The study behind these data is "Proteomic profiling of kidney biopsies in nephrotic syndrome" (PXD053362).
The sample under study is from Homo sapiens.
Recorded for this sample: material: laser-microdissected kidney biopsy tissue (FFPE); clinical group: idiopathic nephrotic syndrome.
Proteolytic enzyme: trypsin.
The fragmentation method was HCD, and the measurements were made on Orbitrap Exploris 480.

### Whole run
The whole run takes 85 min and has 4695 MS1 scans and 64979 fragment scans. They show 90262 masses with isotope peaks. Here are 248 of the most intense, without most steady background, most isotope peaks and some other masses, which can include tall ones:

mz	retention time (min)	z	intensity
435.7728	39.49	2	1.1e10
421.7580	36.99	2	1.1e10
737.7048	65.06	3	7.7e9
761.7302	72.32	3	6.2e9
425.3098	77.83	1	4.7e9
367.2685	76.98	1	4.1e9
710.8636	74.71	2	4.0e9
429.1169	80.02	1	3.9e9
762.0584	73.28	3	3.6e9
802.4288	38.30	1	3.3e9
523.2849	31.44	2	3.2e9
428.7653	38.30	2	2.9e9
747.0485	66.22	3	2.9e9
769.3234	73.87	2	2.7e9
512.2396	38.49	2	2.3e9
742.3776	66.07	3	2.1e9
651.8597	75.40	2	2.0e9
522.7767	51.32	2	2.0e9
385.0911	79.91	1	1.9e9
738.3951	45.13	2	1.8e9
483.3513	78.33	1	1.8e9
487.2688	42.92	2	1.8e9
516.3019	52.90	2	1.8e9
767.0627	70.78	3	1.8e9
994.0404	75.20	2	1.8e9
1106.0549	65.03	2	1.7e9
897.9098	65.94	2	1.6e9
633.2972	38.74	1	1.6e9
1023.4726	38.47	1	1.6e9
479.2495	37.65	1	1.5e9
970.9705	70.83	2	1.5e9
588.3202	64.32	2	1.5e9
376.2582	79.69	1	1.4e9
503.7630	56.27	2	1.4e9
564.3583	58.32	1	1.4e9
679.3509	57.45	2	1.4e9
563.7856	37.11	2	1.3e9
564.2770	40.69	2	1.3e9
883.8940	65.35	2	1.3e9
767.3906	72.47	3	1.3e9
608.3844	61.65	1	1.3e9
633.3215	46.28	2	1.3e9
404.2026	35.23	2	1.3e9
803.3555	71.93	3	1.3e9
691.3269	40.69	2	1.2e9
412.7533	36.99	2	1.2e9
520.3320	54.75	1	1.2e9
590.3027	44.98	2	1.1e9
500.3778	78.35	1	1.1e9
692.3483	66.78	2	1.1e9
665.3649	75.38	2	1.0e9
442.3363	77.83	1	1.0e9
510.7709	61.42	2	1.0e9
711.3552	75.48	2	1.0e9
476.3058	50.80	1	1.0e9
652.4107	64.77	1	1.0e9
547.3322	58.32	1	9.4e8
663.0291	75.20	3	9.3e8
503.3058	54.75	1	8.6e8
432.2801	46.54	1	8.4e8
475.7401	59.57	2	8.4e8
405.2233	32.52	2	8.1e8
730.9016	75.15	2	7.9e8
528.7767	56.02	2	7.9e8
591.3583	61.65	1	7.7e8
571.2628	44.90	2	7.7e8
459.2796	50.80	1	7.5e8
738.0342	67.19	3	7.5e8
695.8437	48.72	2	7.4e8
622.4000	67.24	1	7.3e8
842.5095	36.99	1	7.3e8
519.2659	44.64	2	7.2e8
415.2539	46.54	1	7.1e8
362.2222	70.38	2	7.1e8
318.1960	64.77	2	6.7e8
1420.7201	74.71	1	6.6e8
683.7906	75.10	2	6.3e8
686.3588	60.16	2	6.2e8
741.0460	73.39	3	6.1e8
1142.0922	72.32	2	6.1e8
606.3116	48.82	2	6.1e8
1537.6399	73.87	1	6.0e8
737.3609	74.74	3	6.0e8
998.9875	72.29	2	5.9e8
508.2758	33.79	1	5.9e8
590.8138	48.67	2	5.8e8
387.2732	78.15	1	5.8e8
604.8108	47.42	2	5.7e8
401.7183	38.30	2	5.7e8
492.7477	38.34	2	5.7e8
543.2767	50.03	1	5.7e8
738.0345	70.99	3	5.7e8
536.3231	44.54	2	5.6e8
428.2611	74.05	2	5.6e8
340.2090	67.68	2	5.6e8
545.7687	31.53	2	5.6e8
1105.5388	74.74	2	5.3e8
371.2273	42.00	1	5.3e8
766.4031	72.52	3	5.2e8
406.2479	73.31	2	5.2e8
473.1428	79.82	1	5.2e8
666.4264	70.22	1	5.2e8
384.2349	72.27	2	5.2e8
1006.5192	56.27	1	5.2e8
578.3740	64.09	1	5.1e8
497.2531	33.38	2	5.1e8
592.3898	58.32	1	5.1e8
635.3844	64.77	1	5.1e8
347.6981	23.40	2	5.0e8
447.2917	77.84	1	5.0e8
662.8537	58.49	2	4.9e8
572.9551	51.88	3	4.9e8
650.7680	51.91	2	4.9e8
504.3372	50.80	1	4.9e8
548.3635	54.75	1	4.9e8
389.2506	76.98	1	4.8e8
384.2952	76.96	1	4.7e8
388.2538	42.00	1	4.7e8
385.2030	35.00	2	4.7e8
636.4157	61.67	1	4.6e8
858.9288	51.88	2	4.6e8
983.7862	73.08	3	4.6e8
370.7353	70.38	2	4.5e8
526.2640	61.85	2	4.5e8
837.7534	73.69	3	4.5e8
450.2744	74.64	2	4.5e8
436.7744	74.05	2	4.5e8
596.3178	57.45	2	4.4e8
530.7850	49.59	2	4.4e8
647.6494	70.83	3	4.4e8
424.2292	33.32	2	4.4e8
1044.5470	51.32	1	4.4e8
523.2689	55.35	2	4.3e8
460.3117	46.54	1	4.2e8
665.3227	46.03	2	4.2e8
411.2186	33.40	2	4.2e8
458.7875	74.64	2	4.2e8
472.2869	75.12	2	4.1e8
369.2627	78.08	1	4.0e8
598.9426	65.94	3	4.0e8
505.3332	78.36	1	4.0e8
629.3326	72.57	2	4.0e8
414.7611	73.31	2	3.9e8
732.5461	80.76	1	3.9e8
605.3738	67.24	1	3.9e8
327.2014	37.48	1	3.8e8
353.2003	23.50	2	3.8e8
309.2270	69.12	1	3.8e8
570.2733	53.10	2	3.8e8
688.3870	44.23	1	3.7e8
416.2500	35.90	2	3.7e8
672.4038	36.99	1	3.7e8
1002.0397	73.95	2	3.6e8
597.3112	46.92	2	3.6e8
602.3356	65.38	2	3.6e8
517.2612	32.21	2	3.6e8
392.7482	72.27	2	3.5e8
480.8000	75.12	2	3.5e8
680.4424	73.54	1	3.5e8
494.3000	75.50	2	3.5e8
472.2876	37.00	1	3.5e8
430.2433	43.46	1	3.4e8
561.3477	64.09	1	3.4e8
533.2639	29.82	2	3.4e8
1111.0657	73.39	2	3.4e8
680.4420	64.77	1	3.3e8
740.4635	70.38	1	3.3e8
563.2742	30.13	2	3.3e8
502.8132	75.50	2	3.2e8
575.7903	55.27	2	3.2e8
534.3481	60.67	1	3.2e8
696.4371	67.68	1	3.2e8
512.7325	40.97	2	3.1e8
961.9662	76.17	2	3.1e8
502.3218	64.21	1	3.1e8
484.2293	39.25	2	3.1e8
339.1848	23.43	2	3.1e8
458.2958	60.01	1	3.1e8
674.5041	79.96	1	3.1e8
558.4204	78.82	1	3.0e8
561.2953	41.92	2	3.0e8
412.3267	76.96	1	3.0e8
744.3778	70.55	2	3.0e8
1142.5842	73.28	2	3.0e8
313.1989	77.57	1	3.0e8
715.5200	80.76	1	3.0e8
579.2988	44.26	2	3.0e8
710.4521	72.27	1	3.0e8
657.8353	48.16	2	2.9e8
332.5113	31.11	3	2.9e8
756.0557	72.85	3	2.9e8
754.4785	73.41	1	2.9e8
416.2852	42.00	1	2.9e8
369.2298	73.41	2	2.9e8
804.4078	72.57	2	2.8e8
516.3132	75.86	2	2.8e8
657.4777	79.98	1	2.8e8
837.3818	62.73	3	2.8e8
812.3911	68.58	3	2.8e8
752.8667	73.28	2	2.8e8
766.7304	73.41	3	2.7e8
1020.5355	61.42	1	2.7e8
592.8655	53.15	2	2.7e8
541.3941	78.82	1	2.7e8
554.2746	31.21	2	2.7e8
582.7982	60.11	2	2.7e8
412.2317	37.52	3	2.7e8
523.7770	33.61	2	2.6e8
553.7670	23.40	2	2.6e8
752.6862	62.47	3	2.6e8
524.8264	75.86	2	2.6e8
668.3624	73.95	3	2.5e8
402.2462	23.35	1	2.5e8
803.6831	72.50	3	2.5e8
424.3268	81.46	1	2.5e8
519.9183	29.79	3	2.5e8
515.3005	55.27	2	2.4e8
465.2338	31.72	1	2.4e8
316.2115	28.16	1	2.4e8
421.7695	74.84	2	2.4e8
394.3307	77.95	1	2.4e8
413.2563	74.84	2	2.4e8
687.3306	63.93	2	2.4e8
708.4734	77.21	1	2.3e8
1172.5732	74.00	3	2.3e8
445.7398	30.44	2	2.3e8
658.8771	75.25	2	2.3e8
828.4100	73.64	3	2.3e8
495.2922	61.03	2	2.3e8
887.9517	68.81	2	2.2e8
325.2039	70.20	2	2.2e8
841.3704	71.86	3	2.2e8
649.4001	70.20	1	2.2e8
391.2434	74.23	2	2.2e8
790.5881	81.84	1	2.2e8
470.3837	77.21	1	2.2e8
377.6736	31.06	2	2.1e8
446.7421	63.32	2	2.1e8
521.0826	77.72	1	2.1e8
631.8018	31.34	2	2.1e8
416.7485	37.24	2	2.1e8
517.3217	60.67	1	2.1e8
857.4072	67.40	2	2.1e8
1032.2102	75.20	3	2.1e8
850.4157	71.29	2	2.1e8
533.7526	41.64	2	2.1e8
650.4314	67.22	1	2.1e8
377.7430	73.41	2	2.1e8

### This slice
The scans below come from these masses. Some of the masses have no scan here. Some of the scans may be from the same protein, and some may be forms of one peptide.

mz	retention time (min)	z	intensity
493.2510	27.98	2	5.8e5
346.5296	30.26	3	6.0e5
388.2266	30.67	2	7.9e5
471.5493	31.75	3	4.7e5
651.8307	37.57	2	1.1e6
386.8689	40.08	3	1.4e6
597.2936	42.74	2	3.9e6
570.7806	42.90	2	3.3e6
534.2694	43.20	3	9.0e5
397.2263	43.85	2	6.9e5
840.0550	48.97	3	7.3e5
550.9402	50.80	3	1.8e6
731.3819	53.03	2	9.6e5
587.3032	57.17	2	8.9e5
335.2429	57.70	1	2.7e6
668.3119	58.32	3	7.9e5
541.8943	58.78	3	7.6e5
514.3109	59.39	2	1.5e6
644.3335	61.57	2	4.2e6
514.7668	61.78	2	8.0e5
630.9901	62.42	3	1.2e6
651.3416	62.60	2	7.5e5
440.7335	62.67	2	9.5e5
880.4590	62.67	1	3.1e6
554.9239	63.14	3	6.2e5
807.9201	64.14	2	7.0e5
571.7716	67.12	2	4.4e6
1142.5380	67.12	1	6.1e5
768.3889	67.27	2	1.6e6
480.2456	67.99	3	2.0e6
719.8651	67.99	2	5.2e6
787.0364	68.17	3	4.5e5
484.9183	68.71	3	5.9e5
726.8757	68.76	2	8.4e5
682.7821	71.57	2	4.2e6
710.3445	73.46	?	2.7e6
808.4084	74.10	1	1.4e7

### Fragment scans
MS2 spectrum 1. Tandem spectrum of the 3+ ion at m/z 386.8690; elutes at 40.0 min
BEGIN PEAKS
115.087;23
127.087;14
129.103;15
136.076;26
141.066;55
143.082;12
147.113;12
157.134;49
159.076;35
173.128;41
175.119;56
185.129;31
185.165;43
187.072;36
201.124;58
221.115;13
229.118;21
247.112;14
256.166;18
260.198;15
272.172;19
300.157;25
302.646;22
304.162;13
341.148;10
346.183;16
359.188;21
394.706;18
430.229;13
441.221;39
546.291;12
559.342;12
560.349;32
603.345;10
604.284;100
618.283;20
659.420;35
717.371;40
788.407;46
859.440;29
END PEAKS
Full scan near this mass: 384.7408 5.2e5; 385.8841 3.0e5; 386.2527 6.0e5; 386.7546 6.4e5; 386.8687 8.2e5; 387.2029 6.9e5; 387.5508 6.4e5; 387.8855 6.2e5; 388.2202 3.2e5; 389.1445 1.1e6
Matches:
#1 ADLAAIYHER (prob. 99%)
Fragment annotation:
ion	m/z
y4	604.284
DL-CO internal	201.124
y1	175.119
LA-CO internal	157.134
y6	788.407
y5	717.371
y3	441.221
b2	187.072
a2	159.076
LA internal	185.129
y7	859.440
immonium Y	136.076
b3	300.157
AA-CO internal	115.087
y4++	302.646
DL internal	229.118
y5++	359.188
y6++	394.706
LAA internal	256.166
y7++	430.229
y3++	221.115
y2	304.162
AA internal	143.082

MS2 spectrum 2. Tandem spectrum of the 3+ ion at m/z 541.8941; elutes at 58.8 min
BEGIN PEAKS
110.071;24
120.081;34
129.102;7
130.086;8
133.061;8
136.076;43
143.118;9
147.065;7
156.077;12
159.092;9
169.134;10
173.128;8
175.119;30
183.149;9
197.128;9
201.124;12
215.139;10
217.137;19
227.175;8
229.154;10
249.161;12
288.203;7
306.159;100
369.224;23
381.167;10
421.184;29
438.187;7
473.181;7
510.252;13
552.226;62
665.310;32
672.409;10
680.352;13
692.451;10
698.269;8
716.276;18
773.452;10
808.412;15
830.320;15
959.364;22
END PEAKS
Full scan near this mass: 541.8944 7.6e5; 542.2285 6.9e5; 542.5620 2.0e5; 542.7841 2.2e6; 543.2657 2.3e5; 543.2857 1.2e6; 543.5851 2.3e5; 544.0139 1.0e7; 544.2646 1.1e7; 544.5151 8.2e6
Matches:
#1 GWHGYDNELMDMR (prob. 99%)
Fragment annotation:
ion	m/z
y2	306.159
y4	552.226
immonium Y	136.076
y5	665.310
y1	175.119
y3	421.184
immonium H	110.071
b8	959.364
b6	716.276
b7	830.320
b3	381.167
immonium W	159.092
b6-H2O	698.269
b4	438.187
HGYD internal	473.181

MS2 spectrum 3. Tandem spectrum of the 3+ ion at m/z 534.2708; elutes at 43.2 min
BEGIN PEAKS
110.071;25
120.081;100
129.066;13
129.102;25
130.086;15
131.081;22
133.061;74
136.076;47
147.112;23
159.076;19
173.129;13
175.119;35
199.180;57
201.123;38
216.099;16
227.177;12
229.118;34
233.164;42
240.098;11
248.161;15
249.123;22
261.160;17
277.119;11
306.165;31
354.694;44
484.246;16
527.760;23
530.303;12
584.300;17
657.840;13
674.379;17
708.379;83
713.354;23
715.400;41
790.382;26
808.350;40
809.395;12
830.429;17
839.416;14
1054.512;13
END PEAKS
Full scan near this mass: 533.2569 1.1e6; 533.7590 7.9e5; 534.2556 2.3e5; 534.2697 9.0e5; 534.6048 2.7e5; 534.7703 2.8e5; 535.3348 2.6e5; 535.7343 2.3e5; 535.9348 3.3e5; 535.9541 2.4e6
Matches:
#1 ASQFLSHDPEQLTK (prob. 99%)
Fragment annotation:
ion	m/z
immonium F	120.081
y6	715.400
y1-H2O	129.102
immonium H	110.071
y9++	527.760
y1	147.112
y12-NH3++	713.354
a2	131.081
b2	159.076
y7	830.429
y10++	584.300
y8++	484.246
y1-NH3	130.086
y2	248.161
y11++	657.840
y9	1054.512

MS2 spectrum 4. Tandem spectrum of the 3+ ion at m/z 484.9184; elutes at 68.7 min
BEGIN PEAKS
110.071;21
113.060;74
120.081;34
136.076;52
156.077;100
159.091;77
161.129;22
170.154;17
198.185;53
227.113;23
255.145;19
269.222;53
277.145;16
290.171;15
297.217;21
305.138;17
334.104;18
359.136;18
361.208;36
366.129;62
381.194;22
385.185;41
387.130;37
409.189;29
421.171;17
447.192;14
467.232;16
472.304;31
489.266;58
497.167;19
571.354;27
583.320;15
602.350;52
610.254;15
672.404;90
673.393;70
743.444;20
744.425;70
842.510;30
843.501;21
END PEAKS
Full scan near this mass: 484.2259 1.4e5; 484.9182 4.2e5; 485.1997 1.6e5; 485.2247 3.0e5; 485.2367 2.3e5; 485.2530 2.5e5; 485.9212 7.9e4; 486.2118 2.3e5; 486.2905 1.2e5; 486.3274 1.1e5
Matches:
#1 YSDMIVAAIQAEK(me) (prob. 65%)
#2 YSDMIVAAIQAE(me)K (prob. 25%)
Fragment annotation under the best match:
ion	m/z
y6	673.393
y7	744.425
b3	366.129
y4	489.266
y5	602.350
immonium Y	136.076
y3	361.208
y1	161.129
y8	843.501
b4	497.167
SDM internal	334.104
y2	290.171
b5	610.254
SDMI internal	447.192

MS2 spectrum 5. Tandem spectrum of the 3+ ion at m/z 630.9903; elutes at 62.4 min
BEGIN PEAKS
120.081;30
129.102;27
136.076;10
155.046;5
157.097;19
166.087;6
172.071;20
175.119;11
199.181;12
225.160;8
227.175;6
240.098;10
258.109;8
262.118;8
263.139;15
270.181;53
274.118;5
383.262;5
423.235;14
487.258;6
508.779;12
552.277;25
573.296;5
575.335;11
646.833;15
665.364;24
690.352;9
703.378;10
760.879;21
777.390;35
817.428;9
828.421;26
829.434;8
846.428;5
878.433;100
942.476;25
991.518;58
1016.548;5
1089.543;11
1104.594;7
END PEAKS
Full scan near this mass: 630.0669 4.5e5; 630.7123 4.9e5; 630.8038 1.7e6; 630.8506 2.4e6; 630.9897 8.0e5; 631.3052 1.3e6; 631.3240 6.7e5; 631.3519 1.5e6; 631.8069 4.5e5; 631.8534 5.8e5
Matches:
#1 EQIDIFEGIK(me)DSQAQR (prob. 50%)
#2 EQIDIFEGIKD(me)SQAQR (prob. 35%)
Fragment annotation under the best match:
ion	m/z
immonium F	120.081
y7-H2O	828.421
y13++	760.879
y11++	646.833
y9++	508.779
y1	175.119
b2-H2O	240.098
y12++	703.378
y14++	817.428
b2	258.109
y10++	573.296
y7	846.428
y9	1016.548

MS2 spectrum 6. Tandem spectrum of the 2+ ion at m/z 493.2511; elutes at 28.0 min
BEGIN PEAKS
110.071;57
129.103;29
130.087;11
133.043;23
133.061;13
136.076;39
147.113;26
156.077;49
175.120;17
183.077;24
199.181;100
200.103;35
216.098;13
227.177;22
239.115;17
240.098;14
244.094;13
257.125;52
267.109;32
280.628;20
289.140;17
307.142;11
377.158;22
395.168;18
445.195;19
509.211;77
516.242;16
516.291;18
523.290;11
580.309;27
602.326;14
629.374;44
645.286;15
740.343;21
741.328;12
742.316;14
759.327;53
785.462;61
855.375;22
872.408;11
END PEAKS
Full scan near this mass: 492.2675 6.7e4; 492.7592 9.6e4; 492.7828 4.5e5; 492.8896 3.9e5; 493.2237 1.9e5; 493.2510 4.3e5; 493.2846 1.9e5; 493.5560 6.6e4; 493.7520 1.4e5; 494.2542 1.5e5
Matches:
#1 LLNEASTTH (prob. 99%)
Fragment annotation:
ion	m/z
a2	199.181
immonium H	110.071
y7	759.327
y2	257.125
y1	156.077
b2	227.177
y2-H2O	239.115
y5	516.242
y6	645.286
NE internal	244.094
NE-CO internal	216.098
y8	872.408
b5-H2O	523.290

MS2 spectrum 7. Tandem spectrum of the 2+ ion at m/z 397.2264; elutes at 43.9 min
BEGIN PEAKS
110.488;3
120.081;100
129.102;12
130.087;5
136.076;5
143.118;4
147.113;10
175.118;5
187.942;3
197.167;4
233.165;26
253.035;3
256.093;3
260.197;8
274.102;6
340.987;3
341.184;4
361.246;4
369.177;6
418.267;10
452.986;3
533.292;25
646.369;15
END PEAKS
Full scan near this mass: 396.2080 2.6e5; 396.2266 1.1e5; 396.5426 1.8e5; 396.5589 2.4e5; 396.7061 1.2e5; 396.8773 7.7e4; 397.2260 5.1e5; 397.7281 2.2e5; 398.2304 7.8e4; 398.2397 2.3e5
Matches:
#1 FLDGTLK (prob. 99%)
Fragment annotation:
ion	m/z
immonium F	120.081
a2	233.165
y5	533.292
y6	646.369
y1-H2O	129.102
y1	147.113
y4	418.267
y2	260.197
DGT internal	274.102
y1-NH3	130.087
y3	361.246
DGT-H2O internal	256.093

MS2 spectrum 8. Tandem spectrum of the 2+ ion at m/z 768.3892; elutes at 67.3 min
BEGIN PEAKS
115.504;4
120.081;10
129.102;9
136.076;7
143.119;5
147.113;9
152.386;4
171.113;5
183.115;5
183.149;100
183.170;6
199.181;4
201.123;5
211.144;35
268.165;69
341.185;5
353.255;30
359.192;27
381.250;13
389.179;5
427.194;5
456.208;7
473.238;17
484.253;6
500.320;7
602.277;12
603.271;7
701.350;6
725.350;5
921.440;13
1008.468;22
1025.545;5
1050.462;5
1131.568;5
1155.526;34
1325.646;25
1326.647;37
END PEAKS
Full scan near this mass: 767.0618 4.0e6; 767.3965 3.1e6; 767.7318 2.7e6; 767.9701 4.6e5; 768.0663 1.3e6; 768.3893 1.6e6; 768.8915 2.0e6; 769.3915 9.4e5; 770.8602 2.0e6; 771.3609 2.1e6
Matches:
#1 PIGIFSGYVENPDK (prob. 99%)
Fragment annotation:
ion	m/z
a2	183.149
b3	268.165
y12 M+1	1326.647
b2	211.144
y10	1155.526
a4	353.255
y3	359.192
y12	1325.646
y9	1008.468
y4	473.238
b4	381.250
y8	921.440
y5	602.277
immonium F	120.081
y1	147.113
y1-H2O	129.102
immonium Y	136.076
y4-NH3	456.208
y6	701.350
IG internal	171.113
IG-CO internal	143.119
y3-H2O	341.185

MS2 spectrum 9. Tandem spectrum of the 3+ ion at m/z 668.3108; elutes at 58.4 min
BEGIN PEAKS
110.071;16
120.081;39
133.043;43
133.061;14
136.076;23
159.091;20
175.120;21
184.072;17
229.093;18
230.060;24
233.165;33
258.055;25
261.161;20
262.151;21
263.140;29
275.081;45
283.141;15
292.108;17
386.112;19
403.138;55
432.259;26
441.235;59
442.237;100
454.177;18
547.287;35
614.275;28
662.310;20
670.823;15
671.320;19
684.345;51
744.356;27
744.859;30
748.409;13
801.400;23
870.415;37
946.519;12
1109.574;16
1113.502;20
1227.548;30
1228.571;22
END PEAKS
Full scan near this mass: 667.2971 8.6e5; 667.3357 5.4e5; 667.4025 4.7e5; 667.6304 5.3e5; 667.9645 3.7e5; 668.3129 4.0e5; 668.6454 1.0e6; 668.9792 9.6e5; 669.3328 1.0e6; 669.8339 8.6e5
Matches:
#1 C(cam)NQIFINNEWHDAVSR (prob. 99%)
Fragment annotation:
ion	m/z
b3	403.138
y6	684.345
b2	275.081
a1	133.043
immonium F	120.081
y7	870.415
y5	547.287
IF-CO internal	233.165
y12++ M+1	744.859
y10	1227.548
y10++	614.275
y12++	744.356
y4	432.259
b2-NH3	258.055
y1	175.120
y2	262.151
y9	1113.502
IF internal	261.161
immonium W	159.091
p-H2O+++	662.310
y11++ M+1	671.320
b3-NH3	386.112
NN internal	229.093
immonium H	110.071
y11++	670.823

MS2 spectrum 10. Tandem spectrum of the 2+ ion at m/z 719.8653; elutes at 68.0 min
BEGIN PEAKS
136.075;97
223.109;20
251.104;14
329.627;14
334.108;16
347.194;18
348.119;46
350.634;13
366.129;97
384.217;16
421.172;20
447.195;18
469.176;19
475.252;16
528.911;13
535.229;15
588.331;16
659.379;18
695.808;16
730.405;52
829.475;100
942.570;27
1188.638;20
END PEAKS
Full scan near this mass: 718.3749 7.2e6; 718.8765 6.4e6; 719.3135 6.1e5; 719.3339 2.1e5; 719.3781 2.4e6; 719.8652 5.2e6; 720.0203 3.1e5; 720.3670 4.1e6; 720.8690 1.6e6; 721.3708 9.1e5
Matches:
#1 YSDMIVAAIQAEK (prob. 99%)
Fragment annotation:
ion	m/z
y8	829.475
immonium Y	136.075
b3	366.129
y7	730.405
b3-H2O	348.119
y9	942.570
y11	1188.638
a2	223.109
y6	659.379
SDMI internal	447.195
y3	347.194
y5	588.331
y4	475.252
SDM internal	334.108
b2	251.104

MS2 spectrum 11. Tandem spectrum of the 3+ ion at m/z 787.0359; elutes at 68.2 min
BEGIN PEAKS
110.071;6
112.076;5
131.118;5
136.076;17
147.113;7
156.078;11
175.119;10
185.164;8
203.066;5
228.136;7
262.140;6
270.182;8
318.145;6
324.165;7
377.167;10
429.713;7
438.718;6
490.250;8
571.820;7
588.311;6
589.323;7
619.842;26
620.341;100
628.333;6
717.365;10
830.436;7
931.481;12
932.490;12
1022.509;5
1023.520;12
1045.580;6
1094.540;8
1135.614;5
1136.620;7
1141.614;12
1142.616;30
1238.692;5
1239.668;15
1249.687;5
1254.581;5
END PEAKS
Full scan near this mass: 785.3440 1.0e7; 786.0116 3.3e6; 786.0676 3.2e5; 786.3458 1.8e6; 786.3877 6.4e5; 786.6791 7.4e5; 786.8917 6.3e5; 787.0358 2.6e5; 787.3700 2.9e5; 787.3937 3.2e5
Matches:
#1 (fo)-IKPGYMGTAASC(cam)YDVQVIDDK (prob. 55%)
#2 IK(fo)PGYMGTAASC(cam)YDVQVIDDK (prob. 35%)
Fragment annotation under the best match:
ion	m/z
immonium Y	136.076
y8 M+1	932.490
y8	931.481
y3	377.167
b3-H2O++	175.119
b2	270.182
y9	1094.540
y4	490.250
y5	589.323
b8-H2O++	429.713
y1	147.113
y2	262.140
PGY internal	318.145
b8++	438.718
y10	1254.581

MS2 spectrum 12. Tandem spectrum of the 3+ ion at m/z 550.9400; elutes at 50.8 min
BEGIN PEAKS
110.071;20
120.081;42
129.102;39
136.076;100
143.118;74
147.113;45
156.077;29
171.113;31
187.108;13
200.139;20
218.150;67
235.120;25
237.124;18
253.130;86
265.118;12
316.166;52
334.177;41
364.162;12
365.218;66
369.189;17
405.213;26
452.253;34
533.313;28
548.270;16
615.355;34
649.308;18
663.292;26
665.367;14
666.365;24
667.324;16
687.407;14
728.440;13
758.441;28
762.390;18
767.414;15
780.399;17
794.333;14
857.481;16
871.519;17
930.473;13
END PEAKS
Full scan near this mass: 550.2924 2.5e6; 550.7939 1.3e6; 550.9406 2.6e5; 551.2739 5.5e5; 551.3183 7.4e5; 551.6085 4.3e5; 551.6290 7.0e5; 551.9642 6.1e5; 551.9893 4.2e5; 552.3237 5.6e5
Matches: not identified

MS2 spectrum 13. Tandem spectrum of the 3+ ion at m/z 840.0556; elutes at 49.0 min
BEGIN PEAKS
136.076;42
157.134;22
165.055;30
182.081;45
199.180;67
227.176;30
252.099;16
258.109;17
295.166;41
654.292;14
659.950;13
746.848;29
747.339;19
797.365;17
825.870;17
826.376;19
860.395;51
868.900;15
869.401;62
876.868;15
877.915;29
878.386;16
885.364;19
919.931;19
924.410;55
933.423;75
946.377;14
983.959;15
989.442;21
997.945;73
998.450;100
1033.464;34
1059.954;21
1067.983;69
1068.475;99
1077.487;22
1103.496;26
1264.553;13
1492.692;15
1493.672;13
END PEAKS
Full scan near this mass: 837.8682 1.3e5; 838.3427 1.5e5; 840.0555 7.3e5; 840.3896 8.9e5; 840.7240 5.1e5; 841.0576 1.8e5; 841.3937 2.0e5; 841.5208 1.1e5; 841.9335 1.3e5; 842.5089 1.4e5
Matches:
#1 LLNEASTTHHC(cam)VETGSQEASAIY (prob. 99%)
Fragment annotation:
ion	m/z
b18++ M+1	998.450
b20-NH3++	1068.475
b17++	933.423
b18++	997.945
b20-H2O++	1067.983
a2	199.180
b16++	869.401
b17-H2O++	924.410
b16-H2O++	860.395
y1	182.081
immonium Y	136.076
y2	295.166
b19++	1033.464
b2	227.176
b13++	746.848
b21-H2O++	1103.496
y18++	989.442
b15++ M+1	826.376
b14++	797.365
b15++	825.870
QE internal	258.109
b13	1492.692
b11	1264.553

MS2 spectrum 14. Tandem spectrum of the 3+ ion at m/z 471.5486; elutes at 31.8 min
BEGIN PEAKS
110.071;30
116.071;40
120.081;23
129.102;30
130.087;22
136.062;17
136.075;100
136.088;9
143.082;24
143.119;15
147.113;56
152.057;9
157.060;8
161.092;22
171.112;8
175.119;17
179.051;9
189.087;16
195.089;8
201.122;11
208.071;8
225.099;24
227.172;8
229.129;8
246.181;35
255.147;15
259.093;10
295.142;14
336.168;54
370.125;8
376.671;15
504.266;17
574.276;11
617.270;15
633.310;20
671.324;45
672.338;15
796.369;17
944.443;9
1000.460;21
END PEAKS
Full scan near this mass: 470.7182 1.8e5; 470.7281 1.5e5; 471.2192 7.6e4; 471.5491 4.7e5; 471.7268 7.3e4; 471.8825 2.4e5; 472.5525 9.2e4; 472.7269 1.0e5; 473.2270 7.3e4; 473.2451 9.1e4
Matches:
#1 STSHGFYEEEVK (prob. 99%)
Fragment annotation:
ion	m/z
immonium Y	136.075
y1	147.113
y2	246.181
y1-H2O	129.102
immonium H	110.071
SH internal	225.099
immonium F	120.081
y1-NH3	130.087
a2	161.092
y8	1000.460
y5	633.310
y6	796.369
y4	504.266
b2	189.087
b6	617.270
EE internal	259.093
HG internal	195.089

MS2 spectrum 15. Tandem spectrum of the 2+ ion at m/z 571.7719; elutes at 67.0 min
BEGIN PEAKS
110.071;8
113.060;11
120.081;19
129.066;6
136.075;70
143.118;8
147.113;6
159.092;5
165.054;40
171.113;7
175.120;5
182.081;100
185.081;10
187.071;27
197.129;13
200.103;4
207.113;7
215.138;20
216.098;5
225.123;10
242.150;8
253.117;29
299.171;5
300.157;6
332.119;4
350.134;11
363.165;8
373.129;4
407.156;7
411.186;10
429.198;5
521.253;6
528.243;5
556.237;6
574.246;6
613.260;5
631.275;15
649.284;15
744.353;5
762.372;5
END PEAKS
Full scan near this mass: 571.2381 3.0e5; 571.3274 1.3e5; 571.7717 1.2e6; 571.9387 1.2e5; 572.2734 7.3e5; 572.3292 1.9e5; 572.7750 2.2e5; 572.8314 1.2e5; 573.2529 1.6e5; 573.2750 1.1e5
Matches:
#1 ELGEYGLQAY (prob. 99%)
Fragment annotation:
ion	m/z
y1	182.081
immonium Y	136.075
y2	253.117
GE internal	187.071
a2	215.138
b6	649.284
b6-H2O	631.275
GEY internal	350.134
b4-H2O	411.186
b2-H2O	225.123
LG-CO internal	143.118
LQ internal	242.150
y3-H2O	363.165
GEYG internal	407.156
LG internal	171.113
b3	300.157
b5-H2O	574.246
GLQ internal	299.171
b7	762.372
b7-H2O	744.353
b4	429.198
QA internal	200.103

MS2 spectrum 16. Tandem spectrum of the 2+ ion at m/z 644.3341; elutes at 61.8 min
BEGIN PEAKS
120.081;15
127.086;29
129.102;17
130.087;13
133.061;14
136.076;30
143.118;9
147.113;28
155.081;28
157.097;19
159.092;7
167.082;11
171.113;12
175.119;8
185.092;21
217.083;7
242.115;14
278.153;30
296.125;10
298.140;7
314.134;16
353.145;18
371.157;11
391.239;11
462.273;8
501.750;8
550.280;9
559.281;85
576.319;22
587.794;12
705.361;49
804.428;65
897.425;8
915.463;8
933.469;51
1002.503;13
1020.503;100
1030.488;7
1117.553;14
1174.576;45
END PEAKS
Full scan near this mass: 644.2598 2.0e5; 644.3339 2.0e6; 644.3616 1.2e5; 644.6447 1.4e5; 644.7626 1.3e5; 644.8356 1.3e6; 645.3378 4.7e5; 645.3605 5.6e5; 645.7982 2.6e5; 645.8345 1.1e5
Matches:
#1 IGPSEVENALMK (prob. 99%)
Fragment annotation:
ion	m/z
y9	1020.503
y10++	559.281
y7	804.428
y8	933.469
y6	705.361
y11	1174.576
y2	278.153
GP-CO internal	127.086
GP internal	155.081
y1	147.113
y5	576.319
PS internal	185.092
PS-CO internal	157.097
y1-H2O	129.102
PSE internal	314.134
y10	1117.553
GPS internal	242.115
y1-NH3	130.087
y9-H2O	1002.503
b2	171.113
y11++	587.794
y3	391.239
GPSE internal	371.157
PS-H2O internal	167.082
PSE-H2O internal	296.125
y10-H2O++	550.280
a2	143.118
y8-H2O	915.463
y4	462.273
y9-H2O++	501.750
b9	897.425
SE internal	217.083

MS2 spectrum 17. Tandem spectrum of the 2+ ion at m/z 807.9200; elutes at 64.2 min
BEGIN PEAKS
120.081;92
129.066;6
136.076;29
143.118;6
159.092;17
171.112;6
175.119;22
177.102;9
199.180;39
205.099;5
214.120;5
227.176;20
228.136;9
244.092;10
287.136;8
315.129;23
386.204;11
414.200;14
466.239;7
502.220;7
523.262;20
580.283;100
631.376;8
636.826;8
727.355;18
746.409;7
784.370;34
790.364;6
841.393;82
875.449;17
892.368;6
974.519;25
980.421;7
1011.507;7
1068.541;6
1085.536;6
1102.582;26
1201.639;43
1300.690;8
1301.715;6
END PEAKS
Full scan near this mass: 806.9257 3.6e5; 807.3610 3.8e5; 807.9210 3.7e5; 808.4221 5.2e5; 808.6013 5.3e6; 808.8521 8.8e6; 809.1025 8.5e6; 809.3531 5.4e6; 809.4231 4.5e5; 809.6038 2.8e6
Matches:
#1 GADAVVQVEDTELIR (prob. 99%)
Fragment annotation:
ion	m/z
y10	1201.639
y9	1102.582
y8	974.519
b4	315.129
y1	175.119
y7	875.449
b5	414.200
a5	386.204
b3	244.092
a4	287.136
y5	631.376
y11	1300.690
y6	746.409
y9-NH3	1085.536
b2	129.066

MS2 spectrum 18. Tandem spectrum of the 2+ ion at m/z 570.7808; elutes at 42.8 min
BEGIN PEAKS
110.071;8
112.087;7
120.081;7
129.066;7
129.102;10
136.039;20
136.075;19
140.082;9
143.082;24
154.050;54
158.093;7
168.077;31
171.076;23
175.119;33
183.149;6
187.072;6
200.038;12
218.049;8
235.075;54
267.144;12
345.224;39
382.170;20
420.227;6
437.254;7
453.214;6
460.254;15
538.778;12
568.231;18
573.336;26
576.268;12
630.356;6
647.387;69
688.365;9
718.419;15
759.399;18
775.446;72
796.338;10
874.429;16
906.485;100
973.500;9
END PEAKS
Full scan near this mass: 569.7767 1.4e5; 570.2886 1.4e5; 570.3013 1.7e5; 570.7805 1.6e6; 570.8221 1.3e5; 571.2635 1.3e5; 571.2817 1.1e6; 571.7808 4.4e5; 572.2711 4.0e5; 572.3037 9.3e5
Matches:
#1 SM(ox)MGAPIVYR (prob. 99%)
Fragment annotation:
ion	m/z
y8	906.485
y7	775.446
y5	647.387
b2	235.075
y1	175.119
b2-CH4SO	171.076
immonium Y	136.075
y6	718.419
p-CH4SO++	538.778
y1-NH3	158.093
GA internal	129.066
y3	437.254
immonium R-NH3	112.087
y5-NH3	630.356
y3-NH3	420.227

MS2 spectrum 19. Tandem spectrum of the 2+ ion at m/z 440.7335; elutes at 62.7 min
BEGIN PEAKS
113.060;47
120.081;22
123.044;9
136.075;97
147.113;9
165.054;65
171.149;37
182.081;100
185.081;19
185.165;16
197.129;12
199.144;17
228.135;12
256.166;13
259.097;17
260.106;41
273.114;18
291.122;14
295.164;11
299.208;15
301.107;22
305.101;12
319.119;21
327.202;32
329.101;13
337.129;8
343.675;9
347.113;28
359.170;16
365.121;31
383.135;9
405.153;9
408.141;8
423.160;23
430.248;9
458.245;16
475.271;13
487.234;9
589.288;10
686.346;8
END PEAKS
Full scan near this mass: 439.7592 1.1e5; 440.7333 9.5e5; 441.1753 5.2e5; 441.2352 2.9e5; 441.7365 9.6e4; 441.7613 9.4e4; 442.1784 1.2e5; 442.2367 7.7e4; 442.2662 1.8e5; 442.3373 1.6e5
Matches:
#1 VVGAMQLY (prob. 99%)
Fragment annotation:
ion	m/z
y1	182.081
immonium Y	136.075
GAM internal	260.106
a2	171.149
b4	327.202
b2	199.144
b5	458.245
a4	299.208
b3	256.166
VGA internal	228.135
y2	295.164
a5	430.248

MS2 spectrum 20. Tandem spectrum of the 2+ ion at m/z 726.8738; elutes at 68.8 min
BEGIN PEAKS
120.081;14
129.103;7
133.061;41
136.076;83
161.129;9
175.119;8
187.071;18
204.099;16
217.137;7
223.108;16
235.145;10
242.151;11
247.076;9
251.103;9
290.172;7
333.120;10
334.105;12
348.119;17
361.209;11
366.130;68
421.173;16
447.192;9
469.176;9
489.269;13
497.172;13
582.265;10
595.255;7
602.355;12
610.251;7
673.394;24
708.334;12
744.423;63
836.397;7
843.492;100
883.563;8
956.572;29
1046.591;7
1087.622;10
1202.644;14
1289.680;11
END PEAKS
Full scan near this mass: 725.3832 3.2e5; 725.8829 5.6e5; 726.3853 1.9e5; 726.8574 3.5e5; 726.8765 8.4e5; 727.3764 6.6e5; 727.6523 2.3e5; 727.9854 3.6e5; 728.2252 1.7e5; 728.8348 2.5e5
Against scan 10, the neutral mass is about 14.02 Da heavier. Shared peaks include scan 10's b2 and b3. Shifted by that mass: that scan's y3 to 361.209, y4 to 489.269, y5 to 602.355, y6 to 673.394, y7 to 744.423.
Matches:
#1 YSDMIVAAIQAE(me)K (prob. 75%)
#2 YSDMIVAAIQAEK(me) (prob. 15%)
Fragment annotation under the best match:
ion	m/z
y8	843.492
immonium Y	136.076
b3	366.130
y7	744.423
y9	956.572
y6	673.394
b3-H2O	348.119
a2	223.108
y11	1202.644
y4	489.269
b4	497.172
SDM internal	334.105
y5	602.355
y12	1289.680
IQ internal	242.151
y3	361.209
y10	1087.622
a4	469.176
SDMI internal	447.192
DM internal	247.076
b2	251.103
y1-H2O	129.103
y2	290.172
b5	610.251

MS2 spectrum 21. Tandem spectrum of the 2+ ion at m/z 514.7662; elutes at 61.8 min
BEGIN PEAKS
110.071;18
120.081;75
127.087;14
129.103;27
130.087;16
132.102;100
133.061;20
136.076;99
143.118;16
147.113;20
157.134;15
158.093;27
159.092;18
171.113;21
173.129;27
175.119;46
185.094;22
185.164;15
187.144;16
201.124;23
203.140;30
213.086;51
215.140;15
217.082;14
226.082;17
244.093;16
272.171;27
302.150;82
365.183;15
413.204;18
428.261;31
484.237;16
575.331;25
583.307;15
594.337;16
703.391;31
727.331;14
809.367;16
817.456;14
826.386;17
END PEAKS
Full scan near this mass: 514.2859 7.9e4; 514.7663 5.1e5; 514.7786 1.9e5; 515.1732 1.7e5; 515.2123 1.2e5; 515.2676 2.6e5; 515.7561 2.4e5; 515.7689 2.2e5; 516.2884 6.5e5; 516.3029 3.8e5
Relative to scan 16, the neutral mass is about 259.14 Da lighter. Shared peaks include scan 16's b2. Shifted by that mass: that scan's y3 to 132.102 (y1 here), y4 to 203.140 (y2 here).
Matches:
#1 IGPSEVENAL (prob. 99%)
Fragment annotation:
ion	m/z
y1	132.102
y2	203.140
b2	171.113
PSEV internal	413.204
b8	826.386
b8-NH3	809.367
a2	143.118
b5	484.237
b6	583.307

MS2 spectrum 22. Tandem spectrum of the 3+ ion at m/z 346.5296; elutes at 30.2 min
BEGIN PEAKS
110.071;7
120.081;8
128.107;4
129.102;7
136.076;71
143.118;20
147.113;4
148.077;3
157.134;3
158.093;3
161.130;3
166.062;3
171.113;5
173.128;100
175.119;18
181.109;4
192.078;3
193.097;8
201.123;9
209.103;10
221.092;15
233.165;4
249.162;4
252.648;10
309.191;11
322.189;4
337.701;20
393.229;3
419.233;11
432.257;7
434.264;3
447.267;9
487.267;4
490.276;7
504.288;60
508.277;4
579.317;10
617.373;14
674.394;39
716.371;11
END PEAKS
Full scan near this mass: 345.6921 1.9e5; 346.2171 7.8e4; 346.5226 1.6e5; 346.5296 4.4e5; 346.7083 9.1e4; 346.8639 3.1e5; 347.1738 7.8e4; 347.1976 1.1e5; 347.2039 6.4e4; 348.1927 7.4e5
Matches:
#1 SLYGLGGSKR (prob. 99%)
Fragment annotation:
ion	m/z
a2	173.128
immonium Y	136.076
y5	504.288
y7	674.394
GL-CO internal	143.118
y7++	337.701
y1	175.119
YG internal	221.092
y6	617.373
y8++	419.233
y6++	309.191
y5++	252.648
b2	201.123
y4	447.267
YG-CO internal	193.097
GL internal	171.113
y5-NH3	487.267
y1-NH3	158.093

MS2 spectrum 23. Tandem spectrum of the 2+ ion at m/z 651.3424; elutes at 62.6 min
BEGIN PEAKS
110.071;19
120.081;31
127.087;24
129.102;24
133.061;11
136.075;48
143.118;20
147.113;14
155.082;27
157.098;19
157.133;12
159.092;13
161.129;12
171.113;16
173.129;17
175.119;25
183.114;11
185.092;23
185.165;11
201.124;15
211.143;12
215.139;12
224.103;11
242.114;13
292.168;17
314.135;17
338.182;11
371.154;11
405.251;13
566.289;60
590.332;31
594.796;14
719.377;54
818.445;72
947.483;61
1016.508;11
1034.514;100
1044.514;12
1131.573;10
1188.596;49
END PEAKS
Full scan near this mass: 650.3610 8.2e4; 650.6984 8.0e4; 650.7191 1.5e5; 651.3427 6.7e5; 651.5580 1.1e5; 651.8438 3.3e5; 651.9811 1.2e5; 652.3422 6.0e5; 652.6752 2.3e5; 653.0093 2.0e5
Matches: no peptide assigned

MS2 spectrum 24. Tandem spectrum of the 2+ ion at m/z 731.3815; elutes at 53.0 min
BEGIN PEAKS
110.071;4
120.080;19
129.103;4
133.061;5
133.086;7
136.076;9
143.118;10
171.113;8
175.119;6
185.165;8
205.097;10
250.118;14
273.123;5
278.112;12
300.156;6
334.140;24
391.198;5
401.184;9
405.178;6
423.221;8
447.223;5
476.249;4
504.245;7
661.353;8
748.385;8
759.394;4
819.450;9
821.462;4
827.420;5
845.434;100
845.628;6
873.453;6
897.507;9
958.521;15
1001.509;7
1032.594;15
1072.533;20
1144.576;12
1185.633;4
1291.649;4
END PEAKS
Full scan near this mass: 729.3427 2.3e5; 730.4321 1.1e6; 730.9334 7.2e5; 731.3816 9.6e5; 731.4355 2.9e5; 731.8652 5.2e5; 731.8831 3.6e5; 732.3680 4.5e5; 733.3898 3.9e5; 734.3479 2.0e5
Matches:
#1 AVFGELPSGGGTVE(me)K (prob. 30%)
Fragment annotation:
ion	m/z
y9	845.434
FGE internal	334.140
immonium F	120.080
y10	958.521
y12	1144.576
FG internal	205.097
a2	143.118
y8	748.385
b2	171.113
y9++	423.221
y7	661.353
b5	504.245
GEL internal	300.156
y9-H2O	827.420
FGEL internal	447.223
a5	476.249
y1-H2O	129.103
y13	1291.649

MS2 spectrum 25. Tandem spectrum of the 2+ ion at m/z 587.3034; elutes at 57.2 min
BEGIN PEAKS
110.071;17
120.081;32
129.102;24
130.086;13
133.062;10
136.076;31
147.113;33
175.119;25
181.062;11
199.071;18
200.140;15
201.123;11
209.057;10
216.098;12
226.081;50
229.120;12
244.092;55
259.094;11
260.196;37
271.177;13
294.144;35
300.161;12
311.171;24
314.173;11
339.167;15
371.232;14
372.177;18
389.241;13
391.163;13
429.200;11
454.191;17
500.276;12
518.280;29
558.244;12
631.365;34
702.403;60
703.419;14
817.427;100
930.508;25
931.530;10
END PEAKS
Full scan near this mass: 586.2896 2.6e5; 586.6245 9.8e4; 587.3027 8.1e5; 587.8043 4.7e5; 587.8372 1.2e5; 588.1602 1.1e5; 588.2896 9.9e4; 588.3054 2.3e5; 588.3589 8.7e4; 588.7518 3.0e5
Matches:
#1 ENIDALEELK (prob. 99%)
Fragment annotation:
ion	m/z
y7	817.427
y6	702.403
b2	244.092
b2-H2O	226.081
y2	260.196
y5	631.365
y1	147.113
y4	518.280
y8	930.508
y1-H2O	129.102
LEE internal	372.177
b4-H2O	454.191
b3-H2O	339.167
y3-H2O	371.232
y3	389.241
y1-NH3	130.086
ID internal	229.120
y4-H2O	500.276
a2	216.098
ALE internal	314.173
ID-CO internal	201.123
DALE internal	429.200
EE internal	259.094

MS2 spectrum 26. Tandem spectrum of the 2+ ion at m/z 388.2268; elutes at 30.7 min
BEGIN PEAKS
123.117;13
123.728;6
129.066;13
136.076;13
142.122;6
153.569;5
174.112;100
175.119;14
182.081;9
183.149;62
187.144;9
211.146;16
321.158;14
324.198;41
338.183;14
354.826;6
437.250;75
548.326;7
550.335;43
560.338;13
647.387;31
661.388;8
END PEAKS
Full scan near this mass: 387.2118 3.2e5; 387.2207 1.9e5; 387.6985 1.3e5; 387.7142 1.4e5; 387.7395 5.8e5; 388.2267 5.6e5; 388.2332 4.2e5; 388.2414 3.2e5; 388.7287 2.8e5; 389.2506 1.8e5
Relative to scan 18, the neutral mass is about 365.11 Da lighter. The peaks in common include that scan's y1, y3 and y5.
Matches:
#1 GAPIVYR (prob. 99%)
Fragment annotation:
ion	m/z
y3	437.250
PI-CO internal	183.149
y4	550.335
y5++	324.198
y5	647.387
PI internal	211.146
y2	338.183
y1	175.119
y2-NH3	321.158
b2	129.066
immonium Y	136.076

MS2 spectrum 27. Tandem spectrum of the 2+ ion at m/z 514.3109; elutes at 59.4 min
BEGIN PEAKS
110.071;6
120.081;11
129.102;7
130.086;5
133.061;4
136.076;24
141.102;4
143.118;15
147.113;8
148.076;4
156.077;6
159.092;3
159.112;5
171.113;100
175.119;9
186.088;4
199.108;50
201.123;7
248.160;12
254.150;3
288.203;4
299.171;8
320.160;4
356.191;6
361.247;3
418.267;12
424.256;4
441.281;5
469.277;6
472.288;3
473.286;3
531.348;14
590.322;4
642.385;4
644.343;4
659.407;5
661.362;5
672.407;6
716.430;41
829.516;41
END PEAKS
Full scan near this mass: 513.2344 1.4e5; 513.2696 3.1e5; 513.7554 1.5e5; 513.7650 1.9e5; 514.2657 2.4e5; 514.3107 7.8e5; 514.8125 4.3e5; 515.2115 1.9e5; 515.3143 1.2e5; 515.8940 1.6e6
Matches: not identified

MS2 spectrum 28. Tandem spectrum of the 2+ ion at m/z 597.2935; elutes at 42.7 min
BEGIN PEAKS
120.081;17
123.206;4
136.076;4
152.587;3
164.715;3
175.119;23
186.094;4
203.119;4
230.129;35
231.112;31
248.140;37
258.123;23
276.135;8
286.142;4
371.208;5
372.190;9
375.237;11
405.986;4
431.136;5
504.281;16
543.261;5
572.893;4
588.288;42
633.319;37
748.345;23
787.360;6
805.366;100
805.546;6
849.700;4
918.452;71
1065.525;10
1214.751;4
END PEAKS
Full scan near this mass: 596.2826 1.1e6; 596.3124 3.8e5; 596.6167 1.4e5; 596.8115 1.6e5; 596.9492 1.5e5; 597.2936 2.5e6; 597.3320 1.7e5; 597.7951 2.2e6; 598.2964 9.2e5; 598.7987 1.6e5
Matches:
#1 QFLGDEETVR (prob. 99%)
Fragment annotation:
ion	m/z
y7	805.366
y8	918.452
p-H2O++	588.288
y5	633.319
a2	248.140
b2-H2O	258.123
y1	175.119
y6	748.345
immonium F	120.081
y4	504.281
y3	375.237
y9	1065.525
b3-NH3	372.190
b2	276.135
y7-H2O	787.360
b5-H2O	543.261
b3-H2O	371.208
LGD internal	286.142

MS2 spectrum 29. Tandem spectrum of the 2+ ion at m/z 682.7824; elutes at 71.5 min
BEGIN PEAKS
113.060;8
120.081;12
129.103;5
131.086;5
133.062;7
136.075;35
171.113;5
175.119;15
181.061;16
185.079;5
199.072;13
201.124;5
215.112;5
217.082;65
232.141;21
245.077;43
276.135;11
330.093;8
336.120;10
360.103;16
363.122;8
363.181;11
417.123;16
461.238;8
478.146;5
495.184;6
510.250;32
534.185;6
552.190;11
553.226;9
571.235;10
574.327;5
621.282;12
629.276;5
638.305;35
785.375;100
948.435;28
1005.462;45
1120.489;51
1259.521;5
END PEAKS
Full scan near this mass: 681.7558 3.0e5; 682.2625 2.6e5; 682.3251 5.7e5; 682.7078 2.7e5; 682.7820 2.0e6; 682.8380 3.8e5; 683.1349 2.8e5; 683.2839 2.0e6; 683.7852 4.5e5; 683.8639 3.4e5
Matches:
#1 DEDGYFQFMGR (prob. 99%)
Fragment annotation:
ion	m/z
y6	785.375
a2	217.082
y9	1120.489
y8	1005.462
b2	245.077
y5	638.305
immonium Y	136.075
y4	510.250
y7	948.435
y2	232.141
b3	360.103
b4	417.123
y1	175.119
y5-NH3	621.282
immonium F	120.081
FQ internal	276.135
y3	363.181
DGY internal	336.120
y2-NH3	215.112

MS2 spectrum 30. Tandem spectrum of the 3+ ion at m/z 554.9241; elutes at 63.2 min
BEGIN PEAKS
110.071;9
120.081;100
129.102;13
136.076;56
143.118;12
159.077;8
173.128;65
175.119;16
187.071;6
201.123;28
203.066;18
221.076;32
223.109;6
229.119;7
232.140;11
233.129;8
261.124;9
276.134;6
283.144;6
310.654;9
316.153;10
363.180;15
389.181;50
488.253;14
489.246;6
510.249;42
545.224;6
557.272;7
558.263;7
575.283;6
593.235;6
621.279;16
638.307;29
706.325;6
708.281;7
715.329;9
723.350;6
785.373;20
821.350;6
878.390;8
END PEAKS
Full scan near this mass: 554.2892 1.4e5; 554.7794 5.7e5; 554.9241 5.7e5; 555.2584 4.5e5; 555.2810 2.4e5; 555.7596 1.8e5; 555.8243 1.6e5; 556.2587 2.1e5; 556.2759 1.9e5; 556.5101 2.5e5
Compared with scan 29, the neutral mass is about 298.20 Da heavier. Recurring here: scan 29's y1, y2, y3, y4, y5 and y6. Moved by the same mass: scan 29's b4 to 715.329 (b7 here).
Matches:
#1 GIKDEDGYFQFMGR (prob. 99%)
Fragment annotation:
ion	m/z
immonium F	120.081
immonium Y	136.076
y4	510.249
y5	638.307
y6	785.373
y1	175.119
y5-NH3	621.279
y3	363.180
a2	143.118
y2	232.140
b7	715.329
b8	878.390
FQ internal	276.134

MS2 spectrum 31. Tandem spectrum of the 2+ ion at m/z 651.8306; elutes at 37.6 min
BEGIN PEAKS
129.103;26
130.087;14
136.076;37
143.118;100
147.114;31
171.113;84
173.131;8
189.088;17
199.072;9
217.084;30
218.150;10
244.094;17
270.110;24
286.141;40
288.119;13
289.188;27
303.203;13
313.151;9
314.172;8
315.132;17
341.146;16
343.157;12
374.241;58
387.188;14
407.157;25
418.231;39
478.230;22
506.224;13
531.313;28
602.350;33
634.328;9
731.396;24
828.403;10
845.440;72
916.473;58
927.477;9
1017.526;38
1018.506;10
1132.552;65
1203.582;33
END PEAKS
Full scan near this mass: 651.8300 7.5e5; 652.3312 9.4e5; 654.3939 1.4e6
Matches:
#1 VADTANEALEAAK (prob. 99%)
Fragment annotation:
ion	m/z
a2	143.118
b2	171.113
y8	845.440
y11	1132.552
y9	916.473
b3	286.141
y4	418.231
y10	1017.526
y12	1203.582
y6	602.350
y1	147.114
DT internal	217.084
y5	531.313
y3	289.188
y1-H2O	129.103
y7	731.396
ADT-H2O internal	270.110
ANE internal	315.132
DT-CO internal	189.088
NE internal	244.094
b4	387.188
y1-NH3	130.087
ADT internal	288.119
y2	218.150
y8-NH3	828.403
DT-H2O internal	199.072
EAL internal	314.172

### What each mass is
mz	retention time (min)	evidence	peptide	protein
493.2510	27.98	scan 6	LLNEASTTH	ACSM2B (or a close relative)
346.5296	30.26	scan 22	SLYGLGGSKR	KRT6A (or a close relative), a contaminant
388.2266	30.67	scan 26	GAPIVYR	ACSM2B (or a close relative)
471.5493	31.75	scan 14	STSHGFYEEEVK	ECHDC1
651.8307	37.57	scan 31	VADTANEALEAAK	SUCLG2
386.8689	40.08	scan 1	ADLAAIYHER	ENPP6
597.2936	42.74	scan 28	QFLGDEETVR	PGAM1 (or a close relative)
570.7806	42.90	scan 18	SM(ox)MGAPIVYR	ACSM2B (or a close relative)
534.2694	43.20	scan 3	ASQFLSHDPEQLTK	ACSM2B (or a close relative)
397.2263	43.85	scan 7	FLDGTLK	GALM
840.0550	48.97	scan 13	LLNEASTTHHC(cam)VETGSQEASAIY	ACSM2B (or a close relative)
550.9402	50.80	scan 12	unassigned	-
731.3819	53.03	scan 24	AVFGELPSGGGTVE(me)K (only a guess)	GALM, if the peptide is right
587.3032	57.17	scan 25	ENIDALEELK	HPD
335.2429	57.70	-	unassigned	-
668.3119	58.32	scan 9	C(cam)NQIFINNEWHDAVSR	ALDH2
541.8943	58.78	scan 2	GWHGYDNELMDMR	ENPP6
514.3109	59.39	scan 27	unassigned	-
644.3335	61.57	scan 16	IGPSEVENALMK	ACSM2B
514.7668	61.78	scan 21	IGPSEVENAL	ACSM2B (or a close relative)
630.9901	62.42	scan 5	EQIDIFEGIK(me)DSQAQR (site uncertain)	SUCLG2
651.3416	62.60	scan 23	unassigned	-
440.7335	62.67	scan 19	VVGAMQLY	CLTC (or a close relative)
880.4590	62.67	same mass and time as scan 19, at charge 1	VVGAMQLY	CLTC (or a close relative)
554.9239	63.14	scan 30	GIKDEDGYFQFMGR	ACSM2B (or a close relative)
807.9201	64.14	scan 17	GADAVVQVEDTELIR	GPHN
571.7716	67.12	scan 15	ELGEYGLQAY	ALDH2
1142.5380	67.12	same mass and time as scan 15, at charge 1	ELGEYGLQAY	ALDH2
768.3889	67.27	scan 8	PIGIFSGYVENPDK	ACSM2B
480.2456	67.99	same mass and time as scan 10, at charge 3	YSDMIVAAIQAEK	H1-0
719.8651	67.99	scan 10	YSDMIVAAIQAEK	H1-0
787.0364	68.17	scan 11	(fo)-IKPGYMGTAASC(cam)YDVQVIDDK (site uncertain)	ACSM2B
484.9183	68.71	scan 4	YSDMIVAAIQAEK(me) (site uncertain)	H1-0
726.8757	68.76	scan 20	YSDMIVAAIQAE(me)K (site uncertain)	H1-0
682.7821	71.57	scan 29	DEDGYFQFMGR	ACSM2B (or a close relative)
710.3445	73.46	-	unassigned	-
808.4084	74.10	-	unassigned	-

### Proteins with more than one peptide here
- Scans 1 and 2: 2 peptides of Glycerophosphocholine cholinephosphodiesterase ENPP6 (ENPP6, Q6UWR7). These scans cover residues 182-191 and 352-364 of its 440 residues.
- Scans 3, 6, 8, 11, 13, 16, 18, 21, 26, 29 and 30: 11 peptides of Acyl-coenzyme A synthetase ACSM2B, mitochondrial (ACSM2B, Q68CK6). These scans cover residues 197-219, 307-316, 378-398, 419-432, 448-461, 473-484 and 512-525 of its 577 residues. 8 of the peptides could also come from a close relative.
- Scans 5 and 31: 2 peptides of Succinate--CoA ligase [GDP-forming] subunit beta, mitochondrial (SUCLG2, Q96I99). These scans cover residues 61-73 and 191-206 of its 432 residues.
- Scans 9 and 15: 2 peptides of Aldehyde dehydrogenase, mitochondrial (ALDH2, P05091). These scans cover residues 36-51 and 493-502 of its 517 residues.